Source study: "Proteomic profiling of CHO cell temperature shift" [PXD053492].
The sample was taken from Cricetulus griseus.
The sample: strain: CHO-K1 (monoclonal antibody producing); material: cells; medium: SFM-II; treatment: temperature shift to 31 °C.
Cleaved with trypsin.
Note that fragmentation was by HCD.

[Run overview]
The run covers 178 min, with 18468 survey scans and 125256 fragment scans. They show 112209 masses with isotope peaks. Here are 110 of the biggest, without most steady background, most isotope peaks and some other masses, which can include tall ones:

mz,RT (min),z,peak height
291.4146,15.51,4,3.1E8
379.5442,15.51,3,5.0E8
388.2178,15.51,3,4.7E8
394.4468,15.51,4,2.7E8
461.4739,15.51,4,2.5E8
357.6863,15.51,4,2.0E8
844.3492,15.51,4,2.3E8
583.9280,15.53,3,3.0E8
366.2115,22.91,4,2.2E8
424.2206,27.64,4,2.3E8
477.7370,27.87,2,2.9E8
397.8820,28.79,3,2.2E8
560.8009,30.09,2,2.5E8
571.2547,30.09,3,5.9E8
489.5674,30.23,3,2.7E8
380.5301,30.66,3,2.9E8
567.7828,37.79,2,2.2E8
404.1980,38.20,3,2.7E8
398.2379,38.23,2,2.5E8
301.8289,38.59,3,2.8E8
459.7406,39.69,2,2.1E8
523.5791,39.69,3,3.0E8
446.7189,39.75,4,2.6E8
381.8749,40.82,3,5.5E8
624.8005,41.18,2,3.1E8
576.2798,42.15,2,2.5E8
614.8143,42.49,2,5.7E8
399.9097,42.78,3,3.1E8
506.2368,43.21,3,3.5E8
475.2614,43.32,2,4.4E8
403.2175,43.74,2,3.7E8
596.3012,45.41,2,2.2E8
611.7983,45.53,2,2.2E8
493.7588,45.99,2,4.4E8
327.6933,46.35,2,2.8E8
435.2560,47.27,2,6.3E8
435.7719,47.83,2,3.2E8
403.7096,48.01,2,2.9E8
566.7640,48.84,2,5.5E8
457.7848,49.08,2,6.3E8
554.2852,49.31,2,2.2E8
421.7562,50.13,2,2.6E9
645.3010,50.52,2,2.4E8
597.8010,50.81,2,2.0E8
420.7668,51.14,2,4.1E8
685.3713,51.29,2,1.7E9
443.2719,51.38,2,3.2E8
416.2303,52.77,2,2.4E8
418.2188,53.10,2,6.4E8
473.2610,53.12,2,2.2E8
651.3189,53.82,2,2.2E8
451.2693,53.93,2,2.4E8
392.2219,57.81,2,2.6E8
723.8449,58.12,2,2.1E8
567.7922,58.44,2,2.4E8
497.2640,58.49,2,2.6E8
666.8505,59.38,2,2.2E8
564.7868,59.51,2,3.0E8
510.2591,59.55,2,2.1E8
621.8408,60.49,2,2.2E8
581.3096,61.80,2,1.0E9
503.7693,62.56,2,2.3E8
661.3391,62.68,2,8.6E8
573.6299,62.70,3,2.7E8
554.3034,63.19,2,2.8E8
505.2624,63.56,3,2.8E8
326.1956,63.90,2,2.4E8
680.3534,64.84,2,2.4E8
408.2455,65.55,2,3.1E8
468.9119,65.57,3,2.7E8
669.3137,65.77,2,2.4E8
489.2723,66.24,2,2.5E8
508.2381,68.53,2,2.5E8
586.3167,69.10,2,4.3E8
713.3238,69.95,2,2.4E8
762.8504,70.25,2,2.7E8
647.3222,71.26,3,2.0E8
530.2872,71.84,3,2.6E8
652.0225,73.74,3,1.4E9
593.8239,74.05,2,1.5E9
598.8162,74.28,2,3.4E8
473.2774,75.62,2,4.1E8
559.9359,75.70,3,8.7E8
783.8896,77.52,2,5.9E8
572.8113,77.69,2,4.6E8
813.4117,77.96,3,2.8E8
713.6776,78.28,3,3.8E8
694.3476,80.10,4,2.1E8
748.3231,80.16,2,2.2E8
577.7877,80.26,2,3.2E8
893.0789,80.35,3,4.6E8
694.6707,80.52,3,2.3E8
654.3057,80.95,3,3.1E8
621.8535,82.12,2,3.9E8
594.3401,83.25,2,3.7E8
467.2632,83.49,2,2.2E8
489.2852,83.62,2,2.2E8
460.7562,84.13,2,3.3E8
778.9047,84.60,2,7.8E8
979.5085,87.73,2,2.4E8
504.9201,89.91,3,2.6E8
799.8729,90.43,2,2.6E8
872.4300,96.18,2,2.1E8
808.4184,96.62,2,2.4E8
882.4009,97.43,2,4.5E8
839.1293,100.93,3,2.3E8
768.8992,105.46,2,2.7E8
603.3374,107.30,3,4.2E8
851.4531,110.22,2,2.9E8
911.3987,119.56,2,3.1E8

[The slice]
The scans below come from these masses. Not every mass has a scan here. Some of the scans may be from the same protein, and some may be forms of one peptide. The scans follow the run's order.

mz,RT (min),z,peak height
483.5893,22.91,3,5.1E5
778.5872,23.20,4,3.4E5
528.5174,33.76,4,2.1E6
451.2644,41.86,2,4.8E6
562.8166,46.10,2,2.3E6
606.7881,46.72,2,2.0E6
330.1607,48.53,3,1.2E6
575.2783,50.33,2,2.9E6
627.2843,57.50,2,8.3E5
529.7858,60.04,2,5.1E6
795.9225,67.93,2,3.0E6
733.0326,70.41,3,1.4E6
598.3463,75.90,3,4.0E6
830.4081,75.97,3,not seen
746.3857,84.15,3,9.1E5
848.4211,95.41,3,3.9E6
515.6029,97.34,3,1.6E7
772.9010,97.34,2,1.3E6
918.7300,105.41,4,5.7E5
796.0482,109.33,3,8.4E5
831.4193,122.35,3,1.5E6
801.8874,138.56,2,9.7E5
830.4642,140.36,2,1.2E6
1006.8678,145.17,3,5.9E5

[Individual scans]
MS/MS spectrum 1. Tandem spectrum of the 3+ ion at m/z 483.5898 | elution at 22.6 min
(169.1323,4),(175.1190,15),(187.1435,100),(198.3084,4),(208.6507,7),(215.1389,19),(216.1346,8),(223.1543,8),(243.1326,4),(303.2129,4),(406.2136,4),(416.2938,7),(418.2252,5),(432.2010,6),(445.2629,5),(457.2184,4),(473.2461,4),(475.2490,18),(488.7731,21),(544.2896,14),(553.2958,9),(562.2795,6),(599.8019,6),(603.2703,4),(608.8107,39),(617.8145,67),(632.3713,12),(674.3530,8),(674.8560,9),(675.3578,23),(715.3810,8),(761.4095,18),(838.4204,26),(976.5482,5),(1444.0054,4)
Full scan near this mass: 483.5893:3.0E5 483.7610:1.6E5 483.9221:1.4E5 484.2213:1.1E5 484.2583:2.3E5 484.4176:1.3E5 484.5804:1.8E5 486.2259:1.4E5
Peak labels: 175.1190 y1, 187.1435 a2, 208.6507 y3^2, 215.1389 b2, 216.1346 internal SK, 243.1326 internal LE, 303.2129 y2, 416.2938 y3, 445.2629 y7^2, 488.7731 y8^2, 544.2896 y9-18^2, 553.2958 y9^2, 608.8107 y10-18^2, 617.8145 y10^2, 632.3713 y5, 674.3530 y11^2, 674.8560 y11^2 M+1, 761.4095 y6, 976.5482 y8
Plausible peptides:
* TLEESKETDIKR, 99%
Protein: E3 ubiquitin-protein ligase HUWE1 (Huwe1, A0A9J7GK51)

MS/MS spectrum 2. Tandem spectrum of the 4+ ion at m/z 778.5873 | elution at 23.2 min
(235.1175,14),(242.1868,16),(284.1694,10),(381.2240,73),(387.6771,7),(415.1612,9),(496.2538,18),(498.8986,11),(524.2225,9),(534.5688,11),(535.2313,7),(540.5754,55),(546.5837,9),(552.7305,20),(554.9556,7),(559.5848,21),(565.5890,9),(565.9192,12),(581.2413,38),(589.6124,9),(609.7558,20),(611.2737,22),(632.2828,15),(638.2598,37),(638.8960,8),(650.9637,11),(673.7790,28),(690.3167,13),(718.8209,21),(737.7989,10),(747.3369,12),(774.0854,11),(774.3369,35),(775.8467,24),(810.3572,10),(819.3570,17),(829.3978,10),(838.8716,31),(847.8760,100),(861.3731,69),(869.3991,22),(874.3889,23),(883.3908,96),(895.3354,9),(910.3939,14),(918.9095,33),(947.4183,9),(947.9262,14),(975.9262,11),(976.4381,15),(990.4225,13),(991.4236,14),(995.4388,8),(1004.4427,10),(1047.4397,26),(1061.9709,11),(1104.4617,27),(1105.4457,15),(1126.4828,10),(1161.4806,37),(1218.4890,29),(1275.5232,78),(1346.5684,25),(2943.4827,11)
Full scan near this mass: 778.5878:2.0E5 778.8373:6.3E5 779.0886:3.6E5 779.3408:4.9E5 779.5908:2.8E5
Peak labels: 235.1175 internal PH, 242.1868 b2, 284.1694 y2, 381.2240 y3, 387.6771 y6^2, 496.2538 y4, 524.2225 y9^2, 546.5837 b19^3, 552.7305 y10^2, 565.5890 b20^3, 565.9192 b20^3 M+1, 581.2413 y11^2, 609.7558 y12^2, 611.2737 y5, 638.2598 y13^2, 650.9637 b24^3, 673.7790 y14^2, 690.3167 b15^2, 718.8209 b16^2, 737.7989 y16^2, 747.3369 b17^2, 774.0854 prec-18^4, 774.3369 y6, 775.8467 b18^2, 810.3572 b19-18^2, 819.3570 b19^2, 829.3978 b8, 838.8716 b20-18^2, 847.8760 b20^2, 861.3731 y7, 874.3889 b21-18^2, 883.3908 b21^2, 910.3939 b22-17^2, 918.9095 b22^2, 947.4183 b23^2, 947.9262 b23^2 M+1, 975.9262 b24^2, 990.4225 y8, 991.4236 y8 M+1, 995.4388 b25-18^2, 1004.4427 b25^2, 1047.4397 y9, 1104.4617 y10, 1161.4806 y11, 1218.4890 y12, 1275.5232 y13, 1346.5684 y14
Plausible peptides:
* LKTENAGDQHGGGGGGGGSGAAGGGGGESYDDPHK, 99%
Protein: Heterogeneous nuclear ribonucleoprotein L (Hnrnpl, A0A8C2L885)

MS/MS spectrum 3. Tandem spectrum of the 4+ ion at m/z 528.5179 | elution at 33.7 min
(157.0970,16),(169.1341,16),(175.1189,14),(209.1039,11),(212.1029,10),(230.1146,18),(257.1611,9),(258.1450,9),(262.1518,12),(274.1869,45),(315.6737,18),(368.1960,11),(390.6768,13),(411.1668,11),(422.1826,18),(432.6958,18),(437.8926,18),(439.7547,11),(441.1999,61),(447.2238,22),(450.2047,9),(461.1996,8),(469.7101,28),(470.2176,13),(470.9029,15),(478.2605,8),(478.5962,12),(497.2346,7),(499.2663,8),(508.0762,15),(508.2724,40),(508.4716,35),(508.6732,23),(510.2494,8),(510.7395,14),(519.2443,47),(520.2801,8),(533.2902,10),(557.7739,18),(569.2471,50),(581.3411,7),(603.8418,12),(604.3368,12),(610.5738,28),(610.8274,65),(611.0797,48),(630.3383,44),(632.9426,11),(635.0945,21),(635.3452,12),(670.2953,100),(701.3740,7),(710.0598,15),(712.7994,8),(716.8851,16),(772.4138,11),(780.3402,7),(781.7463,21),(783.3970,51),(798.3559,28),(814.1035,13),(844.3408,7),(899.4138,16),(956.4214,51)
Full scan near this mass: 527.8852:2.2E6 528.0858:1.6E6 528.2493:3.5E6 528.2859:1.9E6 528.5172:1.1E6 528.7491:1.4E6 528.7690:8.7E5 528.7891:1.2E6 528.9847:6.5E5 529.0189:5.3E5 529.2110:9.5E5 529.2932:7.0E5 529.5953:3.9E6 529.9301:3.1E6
Peak labels: 175.1189 y1, 209.1039 b2, 315.6737 y5^2, 422.1826 b5-18, 432.6958 b9^2, 447.2238 b13^3, 470.9029 b14^3, 499.2663 y9^2, 533.2902 y4, 557.7739 b11^2, 630.3383 y5, 701.3740 y6, 772.4138 y7
Plausible peptides:
* HASSGSTVHIHPQAAPVVC[Carbamidomethyl]R, 90%
Protein: E3 ubiquitin-protein ligase HUWE1 (Huwe1, A0A9J7GK51)
Probable second peptide in the scan: VGTQTFC[Carbamidomethyl]SR/2 at m/z 528.25, with 157.0970 b2, 258.1450 b3, 262.1518 y2, 569.2471 y4, 670.2953 y5, 798.3559 y6, 956.4214 y8

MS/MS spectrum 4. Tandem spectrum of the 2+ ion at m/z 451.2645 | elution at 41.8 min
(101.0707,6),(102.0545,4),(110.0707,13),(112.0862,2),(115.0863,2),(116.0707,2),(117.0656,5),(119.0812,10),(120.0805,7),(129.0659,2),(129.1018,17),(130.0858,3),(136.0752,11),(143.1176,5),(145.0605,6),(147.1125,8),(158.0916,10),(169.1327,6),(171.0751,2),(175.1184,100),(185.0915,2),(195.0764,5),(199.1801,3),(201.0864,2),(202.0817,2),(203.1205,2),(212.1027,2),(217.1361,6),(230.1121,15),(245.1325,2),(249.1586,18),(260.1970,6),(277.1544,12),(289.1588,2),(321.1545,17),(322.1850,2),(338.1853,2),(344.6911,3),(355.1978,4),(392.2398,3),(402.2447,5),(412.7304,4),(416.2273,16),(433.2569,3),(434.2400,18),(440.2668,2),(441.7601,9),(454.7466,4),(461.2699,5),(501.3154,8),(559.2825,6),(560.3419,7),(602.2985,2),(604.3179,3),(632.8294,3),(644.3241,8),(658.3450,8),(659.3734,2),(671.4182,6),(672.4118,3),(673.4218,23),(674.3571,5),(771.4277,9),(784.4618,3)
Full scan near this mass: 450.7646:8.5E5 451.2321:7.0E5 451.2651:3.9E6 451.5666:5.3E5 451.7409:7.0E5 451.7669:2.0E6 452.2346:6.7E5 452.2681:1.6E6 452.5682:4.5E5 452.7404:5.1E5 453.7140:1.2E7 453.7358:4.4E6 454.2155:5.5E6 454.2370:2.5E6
Peak labels: -
Plausible peptides: no peptide assigned

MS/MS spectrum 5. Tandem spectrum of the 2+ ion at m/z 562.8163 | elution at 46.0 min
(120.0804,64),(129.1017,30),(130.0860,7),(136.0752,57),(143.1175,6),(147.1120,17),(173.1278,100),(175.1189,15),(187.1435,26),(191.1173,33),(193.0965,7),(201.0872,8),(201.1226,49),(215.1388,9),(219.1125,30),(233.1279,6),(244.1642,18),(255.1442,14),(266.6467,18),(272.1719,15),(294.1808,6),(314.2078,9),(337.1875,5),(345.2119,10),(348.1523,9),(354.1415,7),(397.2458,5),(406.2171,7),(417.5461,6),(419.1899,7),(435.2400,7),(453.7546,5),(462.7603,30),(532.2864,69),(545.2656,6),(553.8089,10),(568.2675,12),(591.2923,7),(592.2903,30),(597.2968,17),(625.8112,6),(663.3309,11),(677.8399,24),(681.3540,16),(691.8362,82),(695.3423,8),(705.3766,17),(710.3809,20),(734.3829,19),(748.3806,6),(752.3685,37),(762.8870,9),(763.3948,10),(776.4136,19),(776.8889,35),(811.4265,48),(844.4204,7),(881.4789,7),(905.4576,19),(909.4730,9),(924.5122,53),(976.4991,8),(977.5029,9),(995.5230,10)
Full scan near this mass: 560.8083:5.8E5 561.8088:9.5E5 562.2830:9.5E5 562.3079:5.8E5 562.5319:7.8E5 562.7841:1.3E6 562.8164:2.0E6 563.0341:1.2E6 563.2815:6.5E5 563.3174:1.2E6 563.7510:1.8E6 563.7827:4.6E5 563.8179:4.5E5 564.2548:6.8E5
Peak labels: 129.1017 y1-18, 130.0860 y1-17, 147.1120 y1, 173.1278 a2, 201.1226 b2, 244.1642 y2, 314.2078 b3, 354.1415 internal SHE, 397.2458 b4-18, 406.2171 y7^2, 453.7546 y8-18^2, 462.7603 y8^2, 553.8089 prec-18^2, 597.2968 y5, 710.3809 y6, 811.4265 y7, 924.5122 y8
Plausible peptides:
* SILTLSHEPK, 99%
Protein: E3 ubiquitin-protein ligase HUWE1 (Huwe1, A0A9J7GK51)

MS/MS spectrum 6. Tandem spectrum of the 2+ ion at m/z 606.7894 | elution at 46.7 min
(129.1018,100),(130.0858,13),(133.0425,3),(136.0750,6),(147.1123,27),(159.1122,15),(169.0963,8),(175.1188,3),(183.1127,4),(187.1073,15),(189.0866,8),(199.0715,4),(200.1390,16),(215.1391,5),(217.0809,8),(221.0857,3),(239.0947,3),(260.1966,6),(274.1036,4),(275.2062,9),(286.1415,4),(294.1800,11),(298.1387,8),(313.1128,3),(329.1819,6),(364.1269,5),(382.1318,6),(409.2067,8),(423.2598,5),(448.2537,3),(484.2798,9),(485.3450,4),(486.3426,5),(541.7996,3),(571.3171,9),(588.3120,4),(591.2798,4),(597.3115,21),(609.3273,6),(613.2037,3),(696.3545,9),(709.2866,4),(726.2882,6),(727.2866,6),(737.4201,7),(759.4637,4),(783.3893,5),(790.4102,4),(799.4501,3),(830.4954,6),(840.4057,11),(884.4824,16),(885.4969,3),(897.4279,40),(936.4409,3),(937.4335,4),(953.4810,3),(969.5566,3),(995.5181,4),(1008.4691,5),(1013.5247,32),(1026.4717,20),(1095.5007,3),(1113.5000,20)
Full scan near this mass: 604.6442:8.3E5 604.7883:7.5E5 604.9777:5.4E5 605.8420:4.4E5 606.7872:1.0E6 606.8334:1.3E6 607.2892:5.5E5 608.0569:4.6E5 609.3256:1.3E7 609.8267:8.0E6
Peak labels: 129.1018 y1-18, 130.0858 y1-17, 147.1123 y1, 159.1122 a2, 169.0963 b2-18, 187.1073 b2, 274.1036 internal SEG, 294.1800 y2, 298.1387 b3-18, 409.2067 y3, 609.3273 y5, 696.3545 y6, 783.3893 y7, 840.4057 y8, 897.4279 y9, 1008.4691 y10-18, 1026.4717 y10, 1095.5007 y11-18, 1113.5000 y11
Plausible peptides:
* VSEGGSSSIDFK, 99%
Protein: E3 ubiquitin-protein ligase HUWE1 (Huwe1, A0A9J7GK51)
Probable second peptide in the scan: AKEFTNVYIK/2 at m/z 606.83, with 200.1390 b2, 260.1966 y2, 329.1819 b3, 423.2598 y3, 737.4201 y6, 790.4102 b7, 884.4824 y7, 1013.5247 y8

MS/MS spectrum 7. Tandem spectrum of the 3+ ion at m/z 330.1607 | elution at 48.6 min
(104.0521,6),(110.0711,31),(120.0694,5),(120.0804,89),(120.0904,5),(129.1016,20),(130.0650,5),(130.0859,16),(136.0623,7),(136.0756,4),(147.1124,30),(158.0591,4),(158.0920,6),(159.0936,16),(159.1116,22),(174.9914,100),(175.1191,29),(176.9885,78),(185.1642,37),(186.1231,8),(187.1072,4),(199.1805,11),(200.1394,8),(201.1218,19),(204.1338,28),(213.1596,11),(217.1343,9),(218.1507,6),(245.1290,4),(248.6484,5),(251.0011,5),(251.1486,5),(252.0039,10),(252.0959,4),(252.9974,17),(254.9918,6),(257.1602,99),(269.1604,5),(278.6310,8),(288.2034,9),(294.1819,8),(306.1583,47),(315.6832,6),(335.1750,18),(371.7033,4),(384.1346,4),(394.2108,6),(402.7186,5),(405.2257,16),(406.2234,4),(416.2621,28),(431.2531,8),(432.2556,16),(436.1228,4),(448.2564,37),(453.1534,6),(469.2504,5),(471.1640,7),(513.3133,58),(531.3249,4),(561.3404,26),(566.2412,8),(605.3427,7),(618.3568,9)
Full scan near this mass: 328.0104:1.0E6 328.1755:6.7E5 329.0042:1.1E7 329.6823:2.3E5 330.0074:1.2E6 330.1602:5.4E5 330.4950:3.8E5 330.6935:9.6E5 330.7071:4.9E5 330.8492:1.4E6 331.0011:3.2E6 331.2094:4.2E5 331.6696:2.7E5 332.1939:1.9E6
Peak labels: 104.0521 Imm-M, 110.0711 Imm-H, 158.0920 y1-17, 175.1191 y1, 251.1486 y4-17^2, 306.1583 y2, 371.7033 y6^2, 384.1346 b3, 405.2257 y3, 453.1534 b4-18, 471.1640 b4, 566.2412 b5-18, 605.3427 y5
Plausible peptides:
* DMHSLVMR, 99%
Protein: SPRY domain-containing protein 7 (Spryd7, G3HTD4)

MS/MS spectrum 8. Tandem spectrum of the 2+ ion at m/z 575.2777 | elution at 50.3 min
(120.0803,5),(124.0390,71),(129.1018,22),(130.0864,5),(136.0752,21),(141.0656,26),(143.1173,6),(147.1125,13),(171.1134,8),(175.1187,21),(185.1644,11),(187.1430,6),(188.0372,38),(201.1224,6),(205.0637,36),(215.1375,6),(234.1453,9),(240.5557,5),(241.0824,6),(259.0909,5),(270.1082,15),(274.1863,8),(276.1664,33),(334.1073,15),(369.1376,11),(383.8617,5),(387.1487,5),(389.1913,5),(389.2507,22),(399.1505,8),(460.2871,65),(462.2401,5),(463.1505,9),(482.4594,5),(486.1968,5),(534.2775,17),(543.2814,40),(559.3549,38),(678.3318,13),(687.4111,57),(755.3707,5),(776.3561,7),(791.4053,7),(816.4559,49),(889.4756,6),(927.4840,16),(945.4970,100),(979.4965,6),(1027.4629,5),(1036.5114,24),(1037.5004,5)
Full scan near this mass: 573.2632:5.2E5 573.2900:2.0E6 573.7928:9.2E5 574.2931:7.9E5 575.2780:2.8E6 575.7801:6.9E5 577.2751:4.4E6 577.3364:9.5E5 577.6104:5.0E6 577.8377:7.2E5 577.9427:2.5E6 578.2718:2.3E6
Peak labels: 141.0656 b2-64, 143.1173 internal VA-28, 171.1134 internal VA, 175.1187 y1, 187.1430 internal IT-28, 205.0637 b2, 215.1375 internal IT, 241.0824 internal EE-18, 259.0909 internal EE, 270.1082 b3-64, 276.1664 y2, 334.1073 b3, 369.1376 internal EEQ-18, 387.1487 internal EEQ, 389.2507 y3, 399.1505 b4-64, 460.2871 y4, 463.1505 b4, 543.2814 prec-64^2, 559.3549 y5, 687.4111 y6, 816.4559 y7, 927.4840 y8-18, 945.4970 y8
Plausible peptides:
* GM[Oxidation]EEQVAITR, 99%
Protein: 2-oxoglutarate dehydrogenase complex component E1 (H671_1g1694, A0A061IPE2)

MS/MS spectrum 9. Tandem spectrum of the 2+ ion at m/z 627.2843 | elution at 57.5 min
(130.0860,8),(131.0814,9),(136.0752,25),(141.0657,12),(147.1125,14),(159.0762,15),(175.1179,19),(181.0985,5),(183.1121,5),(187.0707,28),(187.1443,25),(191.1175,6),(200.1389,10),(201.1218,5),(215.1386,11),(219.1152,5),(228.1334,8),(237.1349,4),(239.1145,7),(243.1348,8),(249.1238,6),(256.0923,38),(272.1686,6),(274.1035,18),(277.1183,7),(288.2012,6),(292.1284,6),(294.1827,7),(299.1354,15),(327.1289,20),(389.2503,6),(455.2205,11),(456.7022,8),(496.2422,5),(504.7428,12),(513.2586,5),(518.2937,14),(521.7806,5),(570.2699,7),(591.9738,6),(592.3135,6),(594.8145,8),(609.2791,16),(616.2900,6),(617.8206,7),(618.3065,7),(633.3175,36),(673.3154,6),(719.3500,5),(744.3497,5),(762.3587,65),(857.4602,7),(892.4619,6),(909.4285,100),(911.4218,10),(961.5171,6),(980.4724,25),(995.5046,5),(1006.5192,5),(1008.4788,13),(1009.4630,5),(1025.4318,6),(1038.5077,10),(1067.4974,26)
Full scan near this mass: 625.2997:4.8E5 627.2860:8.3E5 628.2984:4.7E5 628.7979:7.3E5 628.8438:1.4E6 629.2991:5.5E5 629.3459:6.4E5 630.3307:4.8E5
Peak labels: 159.0762 a2, 175.1179 y1, 187.0707 b2, 187.1443 internal TL-28, 215.1386 internal TL, 249.1238 internal FE-28, 256.0923 b3-18, 274.1035 b3, 277.1183 internal FE, 288.2012 y2, 327.1289 b4-18, 389.2503 y3, 455.2205 y7^2, 518.2937 y4, 616.2900 y5-17, 633.3175 y5, 744.3497 y6-18, 762.3587 y6, 909.4285 y7, 980.4724 y8, 1067.4974 y9
Plausible peptides:
* ADSAFEDETLR, 99%
Protein: Tubby-like protein (Tulp3, A0A8C2M6Q0)

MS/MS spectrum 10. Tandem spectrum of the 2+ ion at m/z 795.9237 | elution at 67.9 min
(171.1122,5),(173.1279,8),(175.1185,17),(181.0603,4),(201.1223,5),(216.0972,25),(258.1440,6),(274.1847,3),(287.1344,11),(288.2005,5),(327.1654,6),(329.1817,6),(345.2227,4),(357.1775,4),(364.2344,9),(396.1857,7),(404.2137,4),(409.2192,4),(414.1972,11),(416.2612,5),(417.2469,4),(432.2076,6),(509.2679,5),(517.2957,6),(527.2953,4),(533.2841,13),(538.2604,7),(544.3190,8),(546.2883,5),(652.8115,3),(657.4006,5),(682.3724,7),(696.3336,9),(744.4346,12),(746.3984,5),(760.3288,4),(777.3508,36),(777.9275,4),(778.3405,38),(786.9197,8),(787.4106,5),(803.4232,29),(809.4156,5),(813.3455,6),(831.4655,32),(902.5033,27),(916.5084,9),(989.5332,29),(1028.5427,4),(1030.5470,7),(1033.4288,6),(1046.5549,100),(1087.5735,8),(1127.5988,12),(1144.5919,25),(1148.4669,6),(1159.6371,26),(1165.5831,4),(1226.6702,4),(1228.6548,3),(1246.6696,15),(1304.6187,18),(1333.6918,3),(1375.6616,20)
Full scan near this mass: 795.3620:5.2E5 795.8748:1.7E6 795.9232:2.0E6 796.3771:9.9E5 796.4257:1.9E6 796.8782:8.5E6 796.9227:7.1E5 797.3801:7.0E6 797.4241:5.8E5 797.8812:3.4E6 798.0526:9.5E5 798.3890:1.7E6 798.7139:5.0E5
Peak labels: 171.1122 b2, 173.1279 internal SL-28, 175.1185 y1, 201.1223 internal SL, 216.0972 internal GSA, 258.1440 b3, 274.1847 y2, 327.1654 b4-18, 329.1817 internal SIQ, 345.2227 y3, 404.2137 a5, 414.1972 b5-18, 416.2612 y4, 432.2076 b5, 527.2953 y5-17, 544.3190 y5, 657.4006 y6, 744.4346 y7, 786.9197 prec-18^2, 787.4106 prec-17^2, 831.4655 y8, 902.5033 y9, 989.5332 y10, 1028.5427 y11-18, 1046.5549 y11, 1159.6371 y12, 1228.6548 y13-18, 1246.6696 y13, 1333.6918 y14
Plausible peptides:
* LGSSSLGSASSIQAAVR, 99%
Protein: E3 ubiquitin-protein ligase HUWE1 (Huwe1, A0A9J7GK51)

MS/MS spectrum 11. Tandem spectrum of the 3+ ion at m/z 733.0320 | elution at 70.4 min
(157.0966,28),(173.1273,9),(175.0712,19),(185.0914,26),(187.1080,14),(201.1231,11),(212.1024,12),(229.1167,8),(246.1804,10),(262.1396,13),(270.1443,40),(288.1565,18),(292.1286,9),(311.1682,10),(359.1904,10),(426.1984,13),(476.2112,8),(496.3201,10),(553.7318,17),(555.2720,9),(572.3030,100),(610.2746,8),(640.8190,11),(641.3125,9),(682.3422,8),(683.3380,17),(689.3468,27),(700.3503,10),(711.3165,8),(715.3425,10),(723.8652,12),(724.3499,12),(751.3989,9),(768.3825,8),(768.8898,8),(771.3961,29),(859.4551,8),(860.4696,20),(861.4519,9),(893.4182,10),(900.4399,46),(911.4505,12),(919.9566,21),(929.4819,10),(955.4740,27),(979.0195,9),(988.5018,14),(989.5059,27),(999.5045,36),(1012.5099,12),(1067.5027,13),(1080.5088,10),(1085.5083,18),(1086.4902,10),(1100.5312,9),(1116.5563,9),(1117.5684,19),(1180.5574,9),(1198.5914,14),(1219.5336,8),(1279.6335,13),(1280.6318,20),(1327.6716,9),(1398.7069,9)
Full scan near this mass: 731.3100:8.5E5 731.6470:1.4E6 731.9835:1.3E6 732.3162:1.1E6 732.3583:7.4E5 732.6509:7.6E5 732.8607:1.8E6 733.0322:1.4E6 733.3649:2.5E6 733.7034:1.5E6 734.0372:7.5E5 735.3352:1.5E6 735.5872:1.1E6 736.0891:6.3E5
Peak labels: 173.1273 internal SL-28, 175.0712 b2, 201.1231 internal SL, 212.1024 internal PN, 229.1167 internal VE, 262.1396 y2, 270.1443 b3-18, 288.1565 b3, 311.1682 internal PNV, 359.1904 b4, 426.1984 internal EAQP, 555.2720 y5-17, 572.3030 y5, 640.8190 b13-17^2, 682.3422 y6-18, 683.3380 y6-17, 700.3503 y6, 768.3825 y14^2, 768.8898 y14^2 M+1, 771.3961 y7, 900.4399 y8, 911.4505 y17-17^2, 919.9566 y17^2, 955.4740 y18^2, 999.5045 y9, 1067.5027 b11-18, 1085.5083 b11, 1180.5574 b12-18, 1198.5914 b12, 1279.6335 b13-18, 1280.6318 b13-17, 1327.6716 y12, 1398.7069 y13
Plausible peptides:
* SSLATMAHAQSLVEAQPNVDK, 99%
Protein: 2-oxoglutarate dehydrogenase complex component E1 (H671_1g1694, A0A061IPE2)

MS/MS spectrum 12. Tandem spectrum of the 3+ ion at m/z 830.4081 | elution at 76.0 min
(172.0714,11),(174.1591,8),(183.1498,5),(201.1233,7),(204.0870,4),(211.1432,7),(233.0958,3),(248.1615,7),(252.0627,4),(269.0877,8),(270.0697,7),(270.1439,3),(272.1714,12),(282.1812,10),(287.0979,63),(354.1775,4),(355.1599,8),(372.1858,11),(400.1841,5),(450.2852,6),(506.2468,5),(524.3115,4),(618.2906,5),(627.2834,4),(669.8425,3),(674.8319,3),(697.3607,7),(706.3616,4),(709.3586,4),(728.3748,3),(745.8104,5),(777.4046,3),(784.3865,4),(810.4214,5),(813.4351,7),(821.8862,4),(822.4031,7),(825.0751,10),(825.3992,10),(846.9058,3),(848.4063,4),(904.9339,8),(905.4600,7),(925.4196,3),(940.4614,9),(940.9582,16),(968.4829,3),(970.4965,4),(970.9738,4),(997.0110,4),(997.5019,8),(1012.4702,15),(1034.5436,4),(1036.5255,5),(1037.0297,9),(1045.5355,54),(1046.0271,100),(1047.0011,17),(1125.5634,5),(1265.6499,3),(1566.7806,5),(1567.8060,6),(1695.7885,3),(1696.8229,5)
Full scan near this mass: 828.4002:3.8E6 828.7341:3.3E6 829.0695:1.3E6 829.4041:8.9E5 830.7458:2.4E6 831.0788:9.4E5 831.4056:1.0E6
Peak labels: 172.0714 b2, 248.1615 y2, 269.0877 b3-18, 270.0697 b3-17, 282.1812 internal PLA, 287.0979 b3, 400.1841 b4, 506.2468 y4, 524.3115 internal PLALE, 706.3616 y6, 777.4046 y7, 848.4063 y15^2, 904.9339 y16^2, 905.4600 b9-18, 940.4614 y17^2, 940.9582 y17^2 M+1, 997.0110 y18^2, 1034.5436 y9, 1036.5255 y19-18^2, 1037.0297 y19-17^2, 1045.5355 y19^2, 1566.7806 y14, 1695.7885 y15
Plausible peptides:
* GNDIPLALESTNTEKEASLEETK, 99%
Protein: E3 ubiquitin-protein ligase HUWE1 (Huwe1, A0A9J7GK51)

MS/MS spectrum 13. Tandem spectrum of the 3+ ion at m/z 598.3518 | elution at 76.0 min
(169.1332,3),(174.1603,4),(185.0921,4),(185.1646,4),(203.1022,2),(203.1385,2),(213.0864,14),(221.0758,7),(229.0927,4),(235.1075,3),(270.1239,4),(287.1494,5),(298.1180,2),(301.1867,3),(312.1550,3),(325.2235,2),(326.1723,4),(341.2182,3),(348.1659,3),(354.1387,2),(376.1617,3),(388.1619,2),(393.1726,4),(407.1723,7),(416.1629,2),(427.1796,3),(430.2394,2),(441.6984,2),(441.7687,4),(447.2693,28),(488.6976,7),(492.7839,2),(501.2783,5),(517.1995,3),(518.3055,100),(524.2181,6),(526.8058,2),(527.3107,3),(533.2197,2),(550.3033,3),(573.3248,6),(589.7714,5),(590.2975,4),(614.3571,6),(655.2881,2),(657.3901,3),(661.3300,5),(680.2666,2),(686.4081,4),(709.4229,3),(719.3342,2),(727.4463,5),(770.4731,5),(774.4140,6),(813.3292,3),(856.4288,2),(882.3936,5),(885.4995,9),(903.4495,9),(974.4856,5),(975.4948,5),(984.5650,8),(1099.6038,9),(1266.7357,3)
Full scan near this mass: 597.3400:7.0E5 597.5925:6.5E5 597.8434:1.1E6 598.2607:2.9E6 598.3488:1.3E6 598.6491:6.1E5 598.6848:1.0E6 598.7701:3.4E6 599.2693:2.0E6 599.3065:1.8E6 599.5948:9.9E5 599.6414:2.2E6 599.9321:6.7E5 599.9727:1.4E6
Peak labels: 185.0921 b2-18, 203.1022 b2, 441.7687 y8^2, 573.3248 y5, 686.4081 y6, 1266.7357 y12
Plausible peptides:
* TTPVKPSSLPVIPDTIK, 90%
Protein: E3 ubiquitin-protein ligase HUWE1 (Huwe1, A0A9J7GK51)

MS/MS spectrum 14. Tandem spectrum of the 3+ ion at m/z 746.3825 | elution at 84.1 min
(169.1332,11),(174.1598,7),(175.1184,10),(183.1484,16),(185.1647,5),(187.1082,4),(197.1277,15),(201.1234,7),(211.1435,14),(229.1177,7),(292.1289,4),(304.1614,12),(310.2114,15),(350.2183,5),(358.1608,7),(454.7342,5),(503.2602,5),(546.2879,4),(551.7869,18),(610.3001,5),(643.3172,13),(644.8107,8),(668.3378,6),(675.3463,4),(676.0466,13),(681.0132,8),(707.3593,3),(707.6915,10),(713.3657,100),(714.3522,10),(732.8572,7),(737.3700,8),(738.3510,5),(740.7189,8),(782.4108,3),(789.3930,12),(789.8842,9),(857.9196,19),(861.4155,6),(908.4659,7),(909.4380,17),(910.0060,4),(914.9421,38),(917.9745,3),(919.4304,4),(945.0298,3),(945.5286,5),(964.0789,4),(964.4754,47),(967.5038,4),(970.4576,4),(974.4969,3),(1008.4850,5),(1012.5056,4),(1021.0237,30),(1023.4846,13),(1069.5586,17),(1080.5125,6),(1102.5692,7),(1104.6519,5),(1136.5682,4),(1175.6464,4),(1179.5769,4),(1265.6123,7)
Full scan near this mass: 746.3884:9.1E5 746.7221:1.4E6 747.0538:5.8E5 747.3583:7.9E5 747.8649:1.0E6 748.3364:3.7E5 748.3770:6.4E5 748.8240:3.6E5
Peak labels: 169.1332 a2, 175.1184 y1, 197.1277 b2, 304.1614 y2, 310.2114 b3, 546.2879 y4, 643.3172 y15^3, 668.3378 y10^2, 681.0132 y16^3, 713.3657 y17^3, 732.8572 y11^2, 740.7189 prec-17^3, 789.3930 y12^2, 857.9196 y13^2, 914.9421 y14^2, 964.4754 y15^2, 967.5038 b16^2, 1012.5056 y16-17^2, 1021.0237 y16^2, 1069.5586 y17^2
Plausible peptides:
* VPIVNHLEFLRDEELEER, 90%
Protein: E3 ubiquitin-protein ligase HUWE1 (Huwe1, A0A9J7GK51)

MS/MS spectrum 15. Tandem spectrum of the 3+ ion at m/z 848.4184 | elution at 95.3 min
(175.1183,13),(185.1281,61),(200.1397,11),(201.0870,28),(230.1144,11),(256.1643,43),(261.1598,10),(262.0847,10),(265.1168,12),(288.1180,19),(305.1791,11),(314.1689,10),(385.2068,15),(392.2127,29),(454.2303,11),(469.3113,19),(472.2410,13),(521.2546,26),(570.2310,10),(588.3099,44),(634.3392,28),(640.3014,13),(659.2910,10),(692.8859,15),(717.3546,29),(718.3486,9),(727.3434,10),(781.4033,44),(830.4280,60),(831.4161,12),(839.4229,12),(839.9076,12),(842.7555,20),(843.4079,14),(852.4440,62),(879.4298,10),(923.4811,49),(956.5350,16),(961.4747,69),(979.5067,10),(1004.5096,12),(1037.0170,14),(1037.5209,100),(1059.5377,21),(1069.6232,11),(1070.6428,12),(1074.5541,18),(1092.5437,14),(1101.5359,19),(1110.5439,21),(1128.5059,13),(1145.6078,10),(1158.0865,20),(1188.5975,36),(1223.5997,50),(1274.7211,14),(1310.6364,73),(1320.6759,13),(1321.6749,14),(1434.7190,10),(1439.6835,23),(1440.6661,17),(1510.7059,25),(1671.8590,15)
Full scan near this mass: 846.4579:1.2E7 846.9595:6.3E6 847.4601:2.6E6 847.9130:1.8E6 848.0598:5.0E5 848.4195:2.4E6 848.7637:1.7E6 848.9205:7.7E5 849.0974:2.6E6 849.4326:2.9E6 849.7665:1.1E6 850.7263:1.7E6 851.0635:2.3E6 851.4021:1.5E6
Peak labels: 175.1183 y1, 472.2410 y8-18^2, 570.2310 b5, 588.3099 y5, 717.3546 y6, 830.4280 y7, 842.7555 prec-17^3, 961.4747 y8, 1074.5541 y9, 1188.5975 y10
Plausible peptides:
* [Gln->pyro-Glu]-QTLEDASKP[Oxidation]C[Carbamidomethyl]LINIMIEPQSTR, 80%
* [Gln->pyro-Glu]-QTLEDASKPC[Carbamidomethyl]LINIM[Oxidation]IEPQSTR, 10%
The peaks do not settle the modification site.
Protein: 2-hydroxyacyl-CoA lyase (Hacl1, A0A8C2N1A3)
Probable second peptide in the scan: ALAESWNAAFLESSAK/2 at m/z 847.92, with 185.1281 b2, 256.1643 b3, 305.1791 y3, 385.2068 b4, 392.2127 y4, 521.2546 y5, 634.3392 y6, 781.4033 y7, 852.4440 y8, 923.4811 y9, 1037.5209 y10, 1223.5997 y11, 1310.6364 y12, 1510.7059 y14

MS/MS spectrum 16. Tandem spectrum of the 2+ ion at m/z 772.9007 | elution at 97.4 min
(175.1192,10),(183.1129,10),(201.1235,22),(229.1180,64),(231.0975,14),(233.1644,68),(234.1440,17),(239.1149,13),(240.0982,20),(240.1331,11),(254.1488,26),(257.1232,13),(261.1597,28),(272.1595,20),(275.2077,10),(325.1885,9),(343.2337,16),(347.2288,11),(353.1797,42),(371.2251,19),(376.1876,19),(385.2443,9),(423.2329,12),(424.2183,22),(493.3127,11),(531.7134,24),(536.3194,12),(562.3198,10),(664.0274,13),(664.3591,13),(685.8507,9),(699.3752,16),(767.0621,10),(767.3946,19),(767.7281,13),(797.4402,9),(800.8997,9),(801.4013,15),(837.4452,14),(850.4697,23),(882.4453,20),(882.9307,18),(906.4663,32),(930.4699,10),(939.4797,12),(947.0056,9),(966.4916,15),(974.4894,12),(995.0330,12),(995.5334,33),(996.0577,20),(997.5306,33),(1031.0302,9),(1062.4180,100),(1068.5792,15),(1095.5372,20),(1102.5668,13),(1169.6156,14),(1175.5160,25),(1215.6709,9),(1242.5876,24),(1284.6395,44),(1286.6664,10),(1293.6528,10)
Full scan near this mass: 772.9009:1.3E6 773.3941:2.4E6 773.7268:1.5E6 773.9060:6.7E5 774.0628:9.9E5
Peak labels: 233.1644 a2, 261.1597 b2, 275.2077 y2, 376.1876 b3, 493.3127 y4, 699.3752 y12^2, 850.4697 y7, 997.5306 y8, 1068.5792 y9, 1169.6156 y10, 1284.6395 y11
Plausible peptides:
* FLDTAFDLEAFKK, 99%
Protein: 2-oxoglutarate dehydrogenase complex component E1 (H671_1g1694, A0A061IPE2)
Probable second peptide in the scan: QQLALYTEKFEEFQNTLSK/3 at m/z 773.06, with 234.1440 y2, 257.1232 b2, 347.2288 y3, 562.3198 y5, 837.4452 y7, 966.4916 y8, 1095.5372 y9

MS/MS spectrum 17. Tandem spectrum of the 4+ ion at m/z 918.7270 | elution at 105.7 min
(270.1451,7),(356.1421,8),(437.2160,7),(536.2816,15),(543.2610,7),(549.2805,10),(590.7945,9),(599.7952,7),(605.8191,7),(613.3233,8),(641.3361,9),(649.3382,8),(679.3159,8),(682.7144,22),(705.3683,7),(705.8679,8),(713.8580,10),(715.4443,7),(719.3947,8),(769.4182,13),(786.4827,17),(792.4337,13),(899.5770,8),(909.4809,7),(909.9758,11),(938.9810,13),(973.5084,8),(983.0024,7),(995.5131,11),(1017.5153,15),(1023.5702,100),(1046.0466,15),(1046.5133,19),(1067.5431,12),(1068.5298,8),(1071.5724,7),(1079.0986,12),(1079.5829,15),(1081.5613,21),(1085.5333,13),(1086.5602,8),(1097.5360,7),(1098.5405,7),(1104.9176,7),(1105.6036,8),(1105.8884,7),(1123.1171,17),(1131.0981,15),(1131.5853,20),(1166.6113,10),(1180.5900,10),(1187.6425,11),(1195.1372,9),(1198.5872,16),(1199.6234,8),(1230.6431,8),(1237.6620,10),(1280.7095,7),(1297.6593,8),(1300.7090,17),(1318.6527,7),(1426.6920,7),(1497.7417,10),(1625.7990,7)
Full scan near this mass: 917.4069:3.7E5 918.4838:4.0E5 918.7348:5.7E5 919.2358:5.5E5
Peak labels: 270.1451 b3-18, 437.2160 internal DHLA, 543.2610 b11^2, 590.7945 b12-18^2, 599.7952 b12^2, 649.3382 b13^2, 682.7144 y18^3, 713.8580 b14^2, 715.4443 y6, 786.4827 y7, 899.5770 y8, 1023.5702 y18^2, 1079.0986 y19-17^2, 1104.9176 y30^3, 1123.1171 y20^2, 1180.5900 b12-18, 1187.6425 y21^2, 1198.5872 b12, 1280.7095 y11, 1297.6593 b13, 1426.6920 b14, 1497.7417 b15, 1625.7990 b16
Plausible peptides:
* SSLATMAHAQSLVEAQPNVDKLVEDHLAVQSLIR at M+1, 85%
Protein: 2-oxoglutarate dehydrogenase complex component E1 (H671_1g1694, A0A061IPE2)

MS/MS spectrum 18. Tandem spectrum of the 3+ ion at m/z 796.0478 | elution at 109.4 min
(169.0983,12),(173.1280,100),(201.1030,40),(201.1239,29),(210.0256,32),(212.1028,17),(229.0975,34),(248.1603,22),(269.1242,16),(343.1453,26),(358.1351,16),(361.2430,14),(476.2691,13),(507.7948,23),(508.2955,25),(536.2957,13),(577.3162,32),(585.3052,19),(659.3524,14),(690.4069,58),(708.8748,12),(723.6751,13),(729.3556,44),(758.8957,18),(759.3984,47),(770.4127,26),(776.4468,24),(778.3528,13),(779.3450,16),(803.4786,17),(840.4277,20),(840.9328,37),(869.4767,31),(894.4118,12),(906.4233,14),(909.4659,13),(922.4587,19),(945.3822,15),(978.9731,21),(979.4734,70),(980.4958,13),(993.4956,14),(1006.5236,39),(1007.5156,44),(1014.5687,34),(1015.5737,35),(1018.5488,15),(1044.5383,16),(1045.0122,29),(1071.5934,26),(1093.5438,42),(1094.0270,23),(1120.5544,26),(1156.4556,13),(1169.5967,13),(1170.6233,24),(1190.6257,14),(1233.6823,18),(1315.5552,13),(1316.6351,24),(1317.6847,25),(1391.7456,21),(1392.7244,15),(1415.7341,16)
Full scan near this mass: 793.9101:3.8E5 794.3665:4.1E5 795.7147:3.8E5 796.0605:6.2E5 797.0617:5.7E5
Peak labels: 173.1280 a2, 201.1239 b2, 585.3052 y9^2, 758.8957 y12^2, 770.4127 y6, 840.4277 y13^2, 840.9328 y13^2 M+1, 869.4767 y7, 979.4734 y15^2, 1006.5236 y8, 1045.0122 y16^2, 1169.5967 y9, 1415.7341 y11
Plausible peptides:
* SLPMN[Deamidated]YYTVFYHVQEQLPR, 80%
Protein: 2-hydroxyacyl-CoA lyase (Hacl1, A0A8C2N1A3), if the peptide is right

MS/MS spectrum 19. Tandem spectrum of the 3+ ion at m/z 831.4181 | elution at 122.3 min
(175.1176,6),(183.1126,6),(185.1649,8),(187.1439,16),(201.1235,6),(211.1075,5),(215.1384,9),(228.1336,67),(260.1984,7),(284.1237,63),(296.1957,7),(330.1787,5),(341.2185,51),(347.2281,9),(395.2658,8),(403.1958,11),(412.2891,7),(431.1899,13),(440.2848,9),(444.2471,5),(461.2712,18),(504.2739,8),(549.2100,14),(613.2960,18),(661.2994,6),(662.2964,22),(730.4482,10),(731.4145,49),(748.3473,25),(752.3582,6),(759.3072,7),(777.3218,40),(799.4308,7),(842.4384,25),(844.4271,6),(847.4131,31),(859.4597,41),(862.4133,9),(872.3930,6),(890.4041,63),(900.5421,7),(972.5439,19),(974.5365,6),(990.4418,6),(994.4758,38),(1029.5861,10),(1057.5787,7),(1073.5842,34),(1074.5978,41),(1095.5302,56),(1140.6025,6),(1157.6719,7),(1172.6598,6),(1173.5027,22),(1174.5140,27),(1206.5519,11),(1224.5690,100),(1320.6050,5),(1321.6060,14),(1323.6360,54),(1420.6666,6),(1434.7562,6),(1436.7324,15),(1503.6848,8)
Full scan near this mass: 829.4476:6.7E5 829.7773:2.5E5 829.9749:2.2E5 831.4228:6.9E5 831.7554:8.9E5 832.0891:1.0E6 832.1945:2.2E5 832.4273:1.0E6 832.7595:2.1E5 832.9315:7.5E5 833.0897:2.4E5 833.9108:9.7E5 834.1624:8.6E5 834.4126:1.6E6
Peak labels: 260.1984 y2, 284.1237 internal PAD, 347.2281 y3, 431.1899 internal PADF, 444.2471 y4-17, 461.2712 y4, 549.2100 b5, 662.2964 b6, 759.3072 b7-18, 777.3218 b7, 842.4384 y8-17, 859.4597 y8, 862.4133 a8, 872.3930 b8-18, 890.4041 b8, 972.5439 y9, 1073.5842 y10, 1172.6598 y11, 1434.7562 y13
Plausible peptides:
* PGAC[Carbamidomethyl]YIDIPADFVTLQGNVNSIK, 99%
Protein: 2-hydroxyacyl-CoA lyase (Hacl1, A0A8C2N1A3)

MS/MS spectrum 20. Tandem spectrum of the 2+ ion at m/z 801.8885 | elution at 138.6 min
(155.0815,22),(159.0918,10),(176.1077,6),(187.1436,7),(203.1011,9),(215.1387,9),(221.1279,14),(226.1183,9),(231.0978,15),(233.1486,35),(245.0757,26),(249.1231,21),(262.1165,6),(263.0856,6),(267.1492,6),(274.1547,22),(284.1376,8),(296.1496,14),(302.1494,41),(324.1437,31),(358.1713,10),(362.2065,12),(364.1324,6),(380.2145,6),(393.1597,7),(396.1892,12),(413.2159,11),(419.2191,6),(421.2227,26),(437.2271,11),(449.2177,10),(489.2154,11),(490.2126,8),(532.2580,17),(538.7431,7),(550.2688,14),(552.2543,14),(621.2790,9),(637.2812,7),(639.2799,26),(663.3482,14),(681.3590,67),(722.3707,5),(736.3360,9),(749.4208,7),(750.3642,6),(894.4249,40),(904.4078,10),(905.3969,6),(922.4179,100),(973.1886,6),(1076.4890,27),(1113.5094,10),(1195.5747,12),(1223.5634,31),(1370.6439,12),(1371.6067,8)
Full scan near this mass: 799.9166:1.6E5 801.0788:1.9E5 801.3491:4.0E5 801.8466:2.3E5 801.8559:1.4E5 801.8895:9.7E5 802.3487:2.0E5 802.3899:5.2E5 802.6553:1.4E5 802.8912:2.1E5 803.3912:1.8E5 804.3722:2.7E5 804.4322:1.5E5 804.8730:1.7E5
Peak labels: 155.0815 internal PG, 159.0918 Imm-W, 215.1387 y2-18, 221.1279 internal FT-28, 233.1486 y2, 249.1231 internal FT, 284.1376 internal PW, 296.1496 a2, 302.1494 internal PGF, 324.1437 b2, 362.2065 y3-18, 380.2145 y3, 396.1892 internal FFT, 419.2191 b3-18, 437.2271 b3, 449.2177 internal PGFF, 538.7431 b9^2, 552.2543 b4, 621.2790 b5-18, 639.2799 b5, 663.3482 y6-18, 681.3590 y6, 736.3360 b6, 894.4249 a7, 904.4078 b7-18, 922.4179 b7, 1076.4890 b9, 1223.5634 b10, 1370.6439 b11
Plausible peptides:
* HWLDSPWPGFFTL, 99%
Protein: 2-oxoglutarate dehydrogenase complex component E1 (H671_1g1694, A0A061IPE2)

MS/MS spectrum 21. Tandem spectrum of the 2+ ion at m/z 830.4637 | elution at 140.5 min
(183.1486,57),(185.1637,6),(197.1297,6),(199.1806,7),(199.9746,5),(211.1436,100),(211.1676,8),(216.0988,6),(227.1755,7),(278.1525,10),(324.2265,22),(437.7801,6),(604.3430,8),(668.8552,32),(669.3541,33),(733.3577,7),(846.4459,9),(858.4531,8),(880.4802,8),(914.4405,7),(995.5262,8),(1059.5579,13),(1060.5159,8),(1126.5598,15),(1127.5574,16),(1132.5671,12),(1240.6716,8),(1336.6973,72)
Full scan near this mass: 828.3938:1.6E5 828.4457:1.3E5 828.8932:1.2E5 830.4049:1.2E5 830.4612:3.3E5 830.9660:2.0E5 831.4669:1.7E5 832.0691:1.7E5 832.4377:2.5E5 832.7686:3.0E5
Peak labels: 183.1486 a2, 199.1806 internal IL-28, 211.1436 b2, 227.1755 internal IL, 278.1525 y2, 324.2265 b3, 604.3430 y5, 668.8552 y11^2, 669.3541 y11^2 M+1, 733.3577 internal PLMDYI, 995.5262 y8, 1126.5598 y9, 1127.5574 y9 M+1, 1336.6973 y11
Plausible peptides:
* IPIPLMDYILNVMK, 99%
Protein: E3 ubiquitin-protein ligase HUWE1 (Huwe1, A0A9J7GK51)

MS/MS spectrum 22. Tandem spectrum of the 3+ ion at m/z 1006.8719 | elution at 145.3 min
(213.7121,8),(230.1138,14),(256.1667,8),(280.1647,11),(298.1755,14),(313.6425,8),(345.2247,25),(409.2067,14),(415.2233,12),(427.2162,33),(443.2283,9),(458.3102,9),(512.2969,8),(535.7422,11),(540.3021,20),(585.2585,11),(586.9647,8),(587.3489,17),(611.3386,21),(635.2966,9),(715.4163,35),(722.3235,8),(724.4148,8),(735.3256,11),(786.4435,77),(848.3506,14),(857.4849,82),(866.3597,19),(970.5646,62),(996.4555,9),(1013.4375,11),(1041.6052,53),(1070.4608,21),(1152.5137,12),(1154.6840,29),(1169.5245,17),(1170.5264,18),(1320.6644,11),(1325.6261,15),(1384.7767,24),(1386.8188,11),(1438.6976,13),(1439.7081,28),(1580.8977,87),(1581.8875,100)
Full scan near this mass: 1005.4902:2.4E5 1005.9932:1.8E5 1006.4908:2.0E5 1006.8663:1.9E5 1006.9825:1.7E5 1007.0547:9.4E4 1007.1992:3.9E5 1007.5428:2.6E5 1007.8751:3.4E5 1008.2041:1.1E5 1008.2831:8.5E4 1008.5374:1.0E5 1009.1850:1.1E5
Peak labels: 230.1138 b2, 256.1667 internal GVV, 280.1647 internal PVT-18, 298.1755 internal PVT, 345.2247 y3, 427.2162 internal PVTE, 443.2283 b4, 458.3102 y4, 512.2969 y10-18^2, 540.3021 internal PVTEI, 587.3489 y5, 611.3386 internal PVTEIA, 715.4163 y6, 735.3256 b6, 786.4435 y7, 848.3506 b7-18, 857.4849 y8, 866.3597 b7, 970.5646 y9, 1013.4375 b8, 1041.6052 y10, 1070.4608 b9, 1152.5137 b10-17, 1154.6840 y11, 1169.5245 b10, 1170.5264 b10 M+1, 1325.6261 b12, 1384.7767 y13, 1438.6976 b13, 1580.8977 y15, 1581.8875 y15 M+1
Plausible peptides:
* TQNVEYMFGVVGIPVTEIALAAQELGIR, 99%
Protein: 2-hydroxyacyl-CoA lyase (Hacl1, A0A8C2N1A3)

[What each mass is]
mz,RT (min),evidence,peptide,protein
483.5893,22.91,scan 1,TLEESKETDIKR,Huwe1
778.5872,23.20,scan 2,LKTENAGDQHGGGGGGGGSGAAGGGGGESYDDPHK,Hnrnpl
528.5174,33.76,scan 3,HASSGSTVHIHPQAAPVVC[Carbamidomethyl]R,Huwe1
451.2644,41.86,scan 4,not assigned,-
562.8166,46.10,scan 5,SILTLSHEPK,Huwe1
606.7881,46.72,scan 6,VSEGGSSSIDFK,Huwe1
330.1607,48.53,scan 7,DMHSLVMR,Spryd7
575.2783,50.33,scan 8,GM[Oxidation]EEQVAITR,2-oxoglutarate dehydrogenase complex component E1 (A0A061IPE2)
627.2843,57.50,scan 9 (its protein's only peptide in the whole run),ADSAFEDETLR,Tulp3 (rests on one peptide)
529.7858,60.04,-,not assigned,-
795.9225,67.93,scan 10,LGSSSLGSASSIQAAVR,Huwe1
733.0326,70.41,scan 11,SSLATMAHAQSLVEAQPNVDK,2-oxoglutarate dehydrogenase complex component E1 (A0A061IPE2)
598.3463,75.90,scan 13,TTPVKPSSLPVIPDTIK,Huwe1
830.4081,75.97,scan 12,GNDIPLALESTNTEKEASLEETK,Huwe1
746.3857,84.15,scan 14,VPIVNHLEFLRDEELEER,Huwe1
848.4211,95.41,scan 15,[Gln->pyro-Glu]-QTLEDASKP[Oxidation]C[Carbamidomethyl]LINIMIEPQSTR (site uncertain),Hacl1
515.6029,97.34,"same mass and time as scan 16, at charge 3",FLDTAFDLEAFKK,2-oxoglutarate dehydrogenase complex component E1 (A0A061IPE2)
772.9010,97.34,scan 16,FLDTAFDLEAFKK,2-oxoglutarate dehydrogenase complex component E1 (A0A061IPE2)
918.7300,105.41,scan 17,SSLATMAHAQSLVEAQPNVDKLVEDHLAVQSLIR at M+1,2-oxoglutarate dehydrogenase complex component E1 (A0A061IPE2)
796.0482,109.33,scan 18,SLPMN[Deamidated]YYTVFYHVQEQLPR (uncertain),"Hacl1, if the peptide is right"
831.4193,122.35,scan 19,PGAC[Carbamidomethyl]YIDIPADFVTLQGNVNSIK,Hacl1
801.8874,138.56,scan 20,HWLDSPWPGFFTL,2-oxoglutarate dehydrogenase complex component E1 (A0A061IPE2)
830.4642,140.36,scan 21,IPIPLMDYILNVMK,Huwe1
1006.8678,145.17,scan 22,TQNVEYMFGVVGIPVTEIALAAQELGIR,Hacl1

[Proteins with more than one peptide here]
- Scans 1, 3, 5, 6, 10, 12, 13, 14 and 21: 9 peptides of E3 ubiquitin-protein ligase HUWE1 (Huwe1, A0A9J7GK51). These scans cover residues 832-845, 900-909, 1771-1782, 1787-1809, 1995-2011, 2741-2758, 3388-3407, 3633-3644 and 3824-3840 of its 4447 residues.
- Scans 8, 11, 16, 17 and 20: 5 peptides of 2-oxoglutarate dehydrogenase complex component E1 (H671_1g1694, A0A061IPE2). These scans cover residues 102-135, 612-624, 949-958 and 1038-1050 of its 1052 residues.
- Scans 15, 19 and 22: 3 peptides of 2-hydroxyacyl-CoA lyase (Hacl1, A0A8C2N1A3). These scans cover residues 23-50, 133-155 and 514-535 of its 548 residues. Scan 18 may belong here too.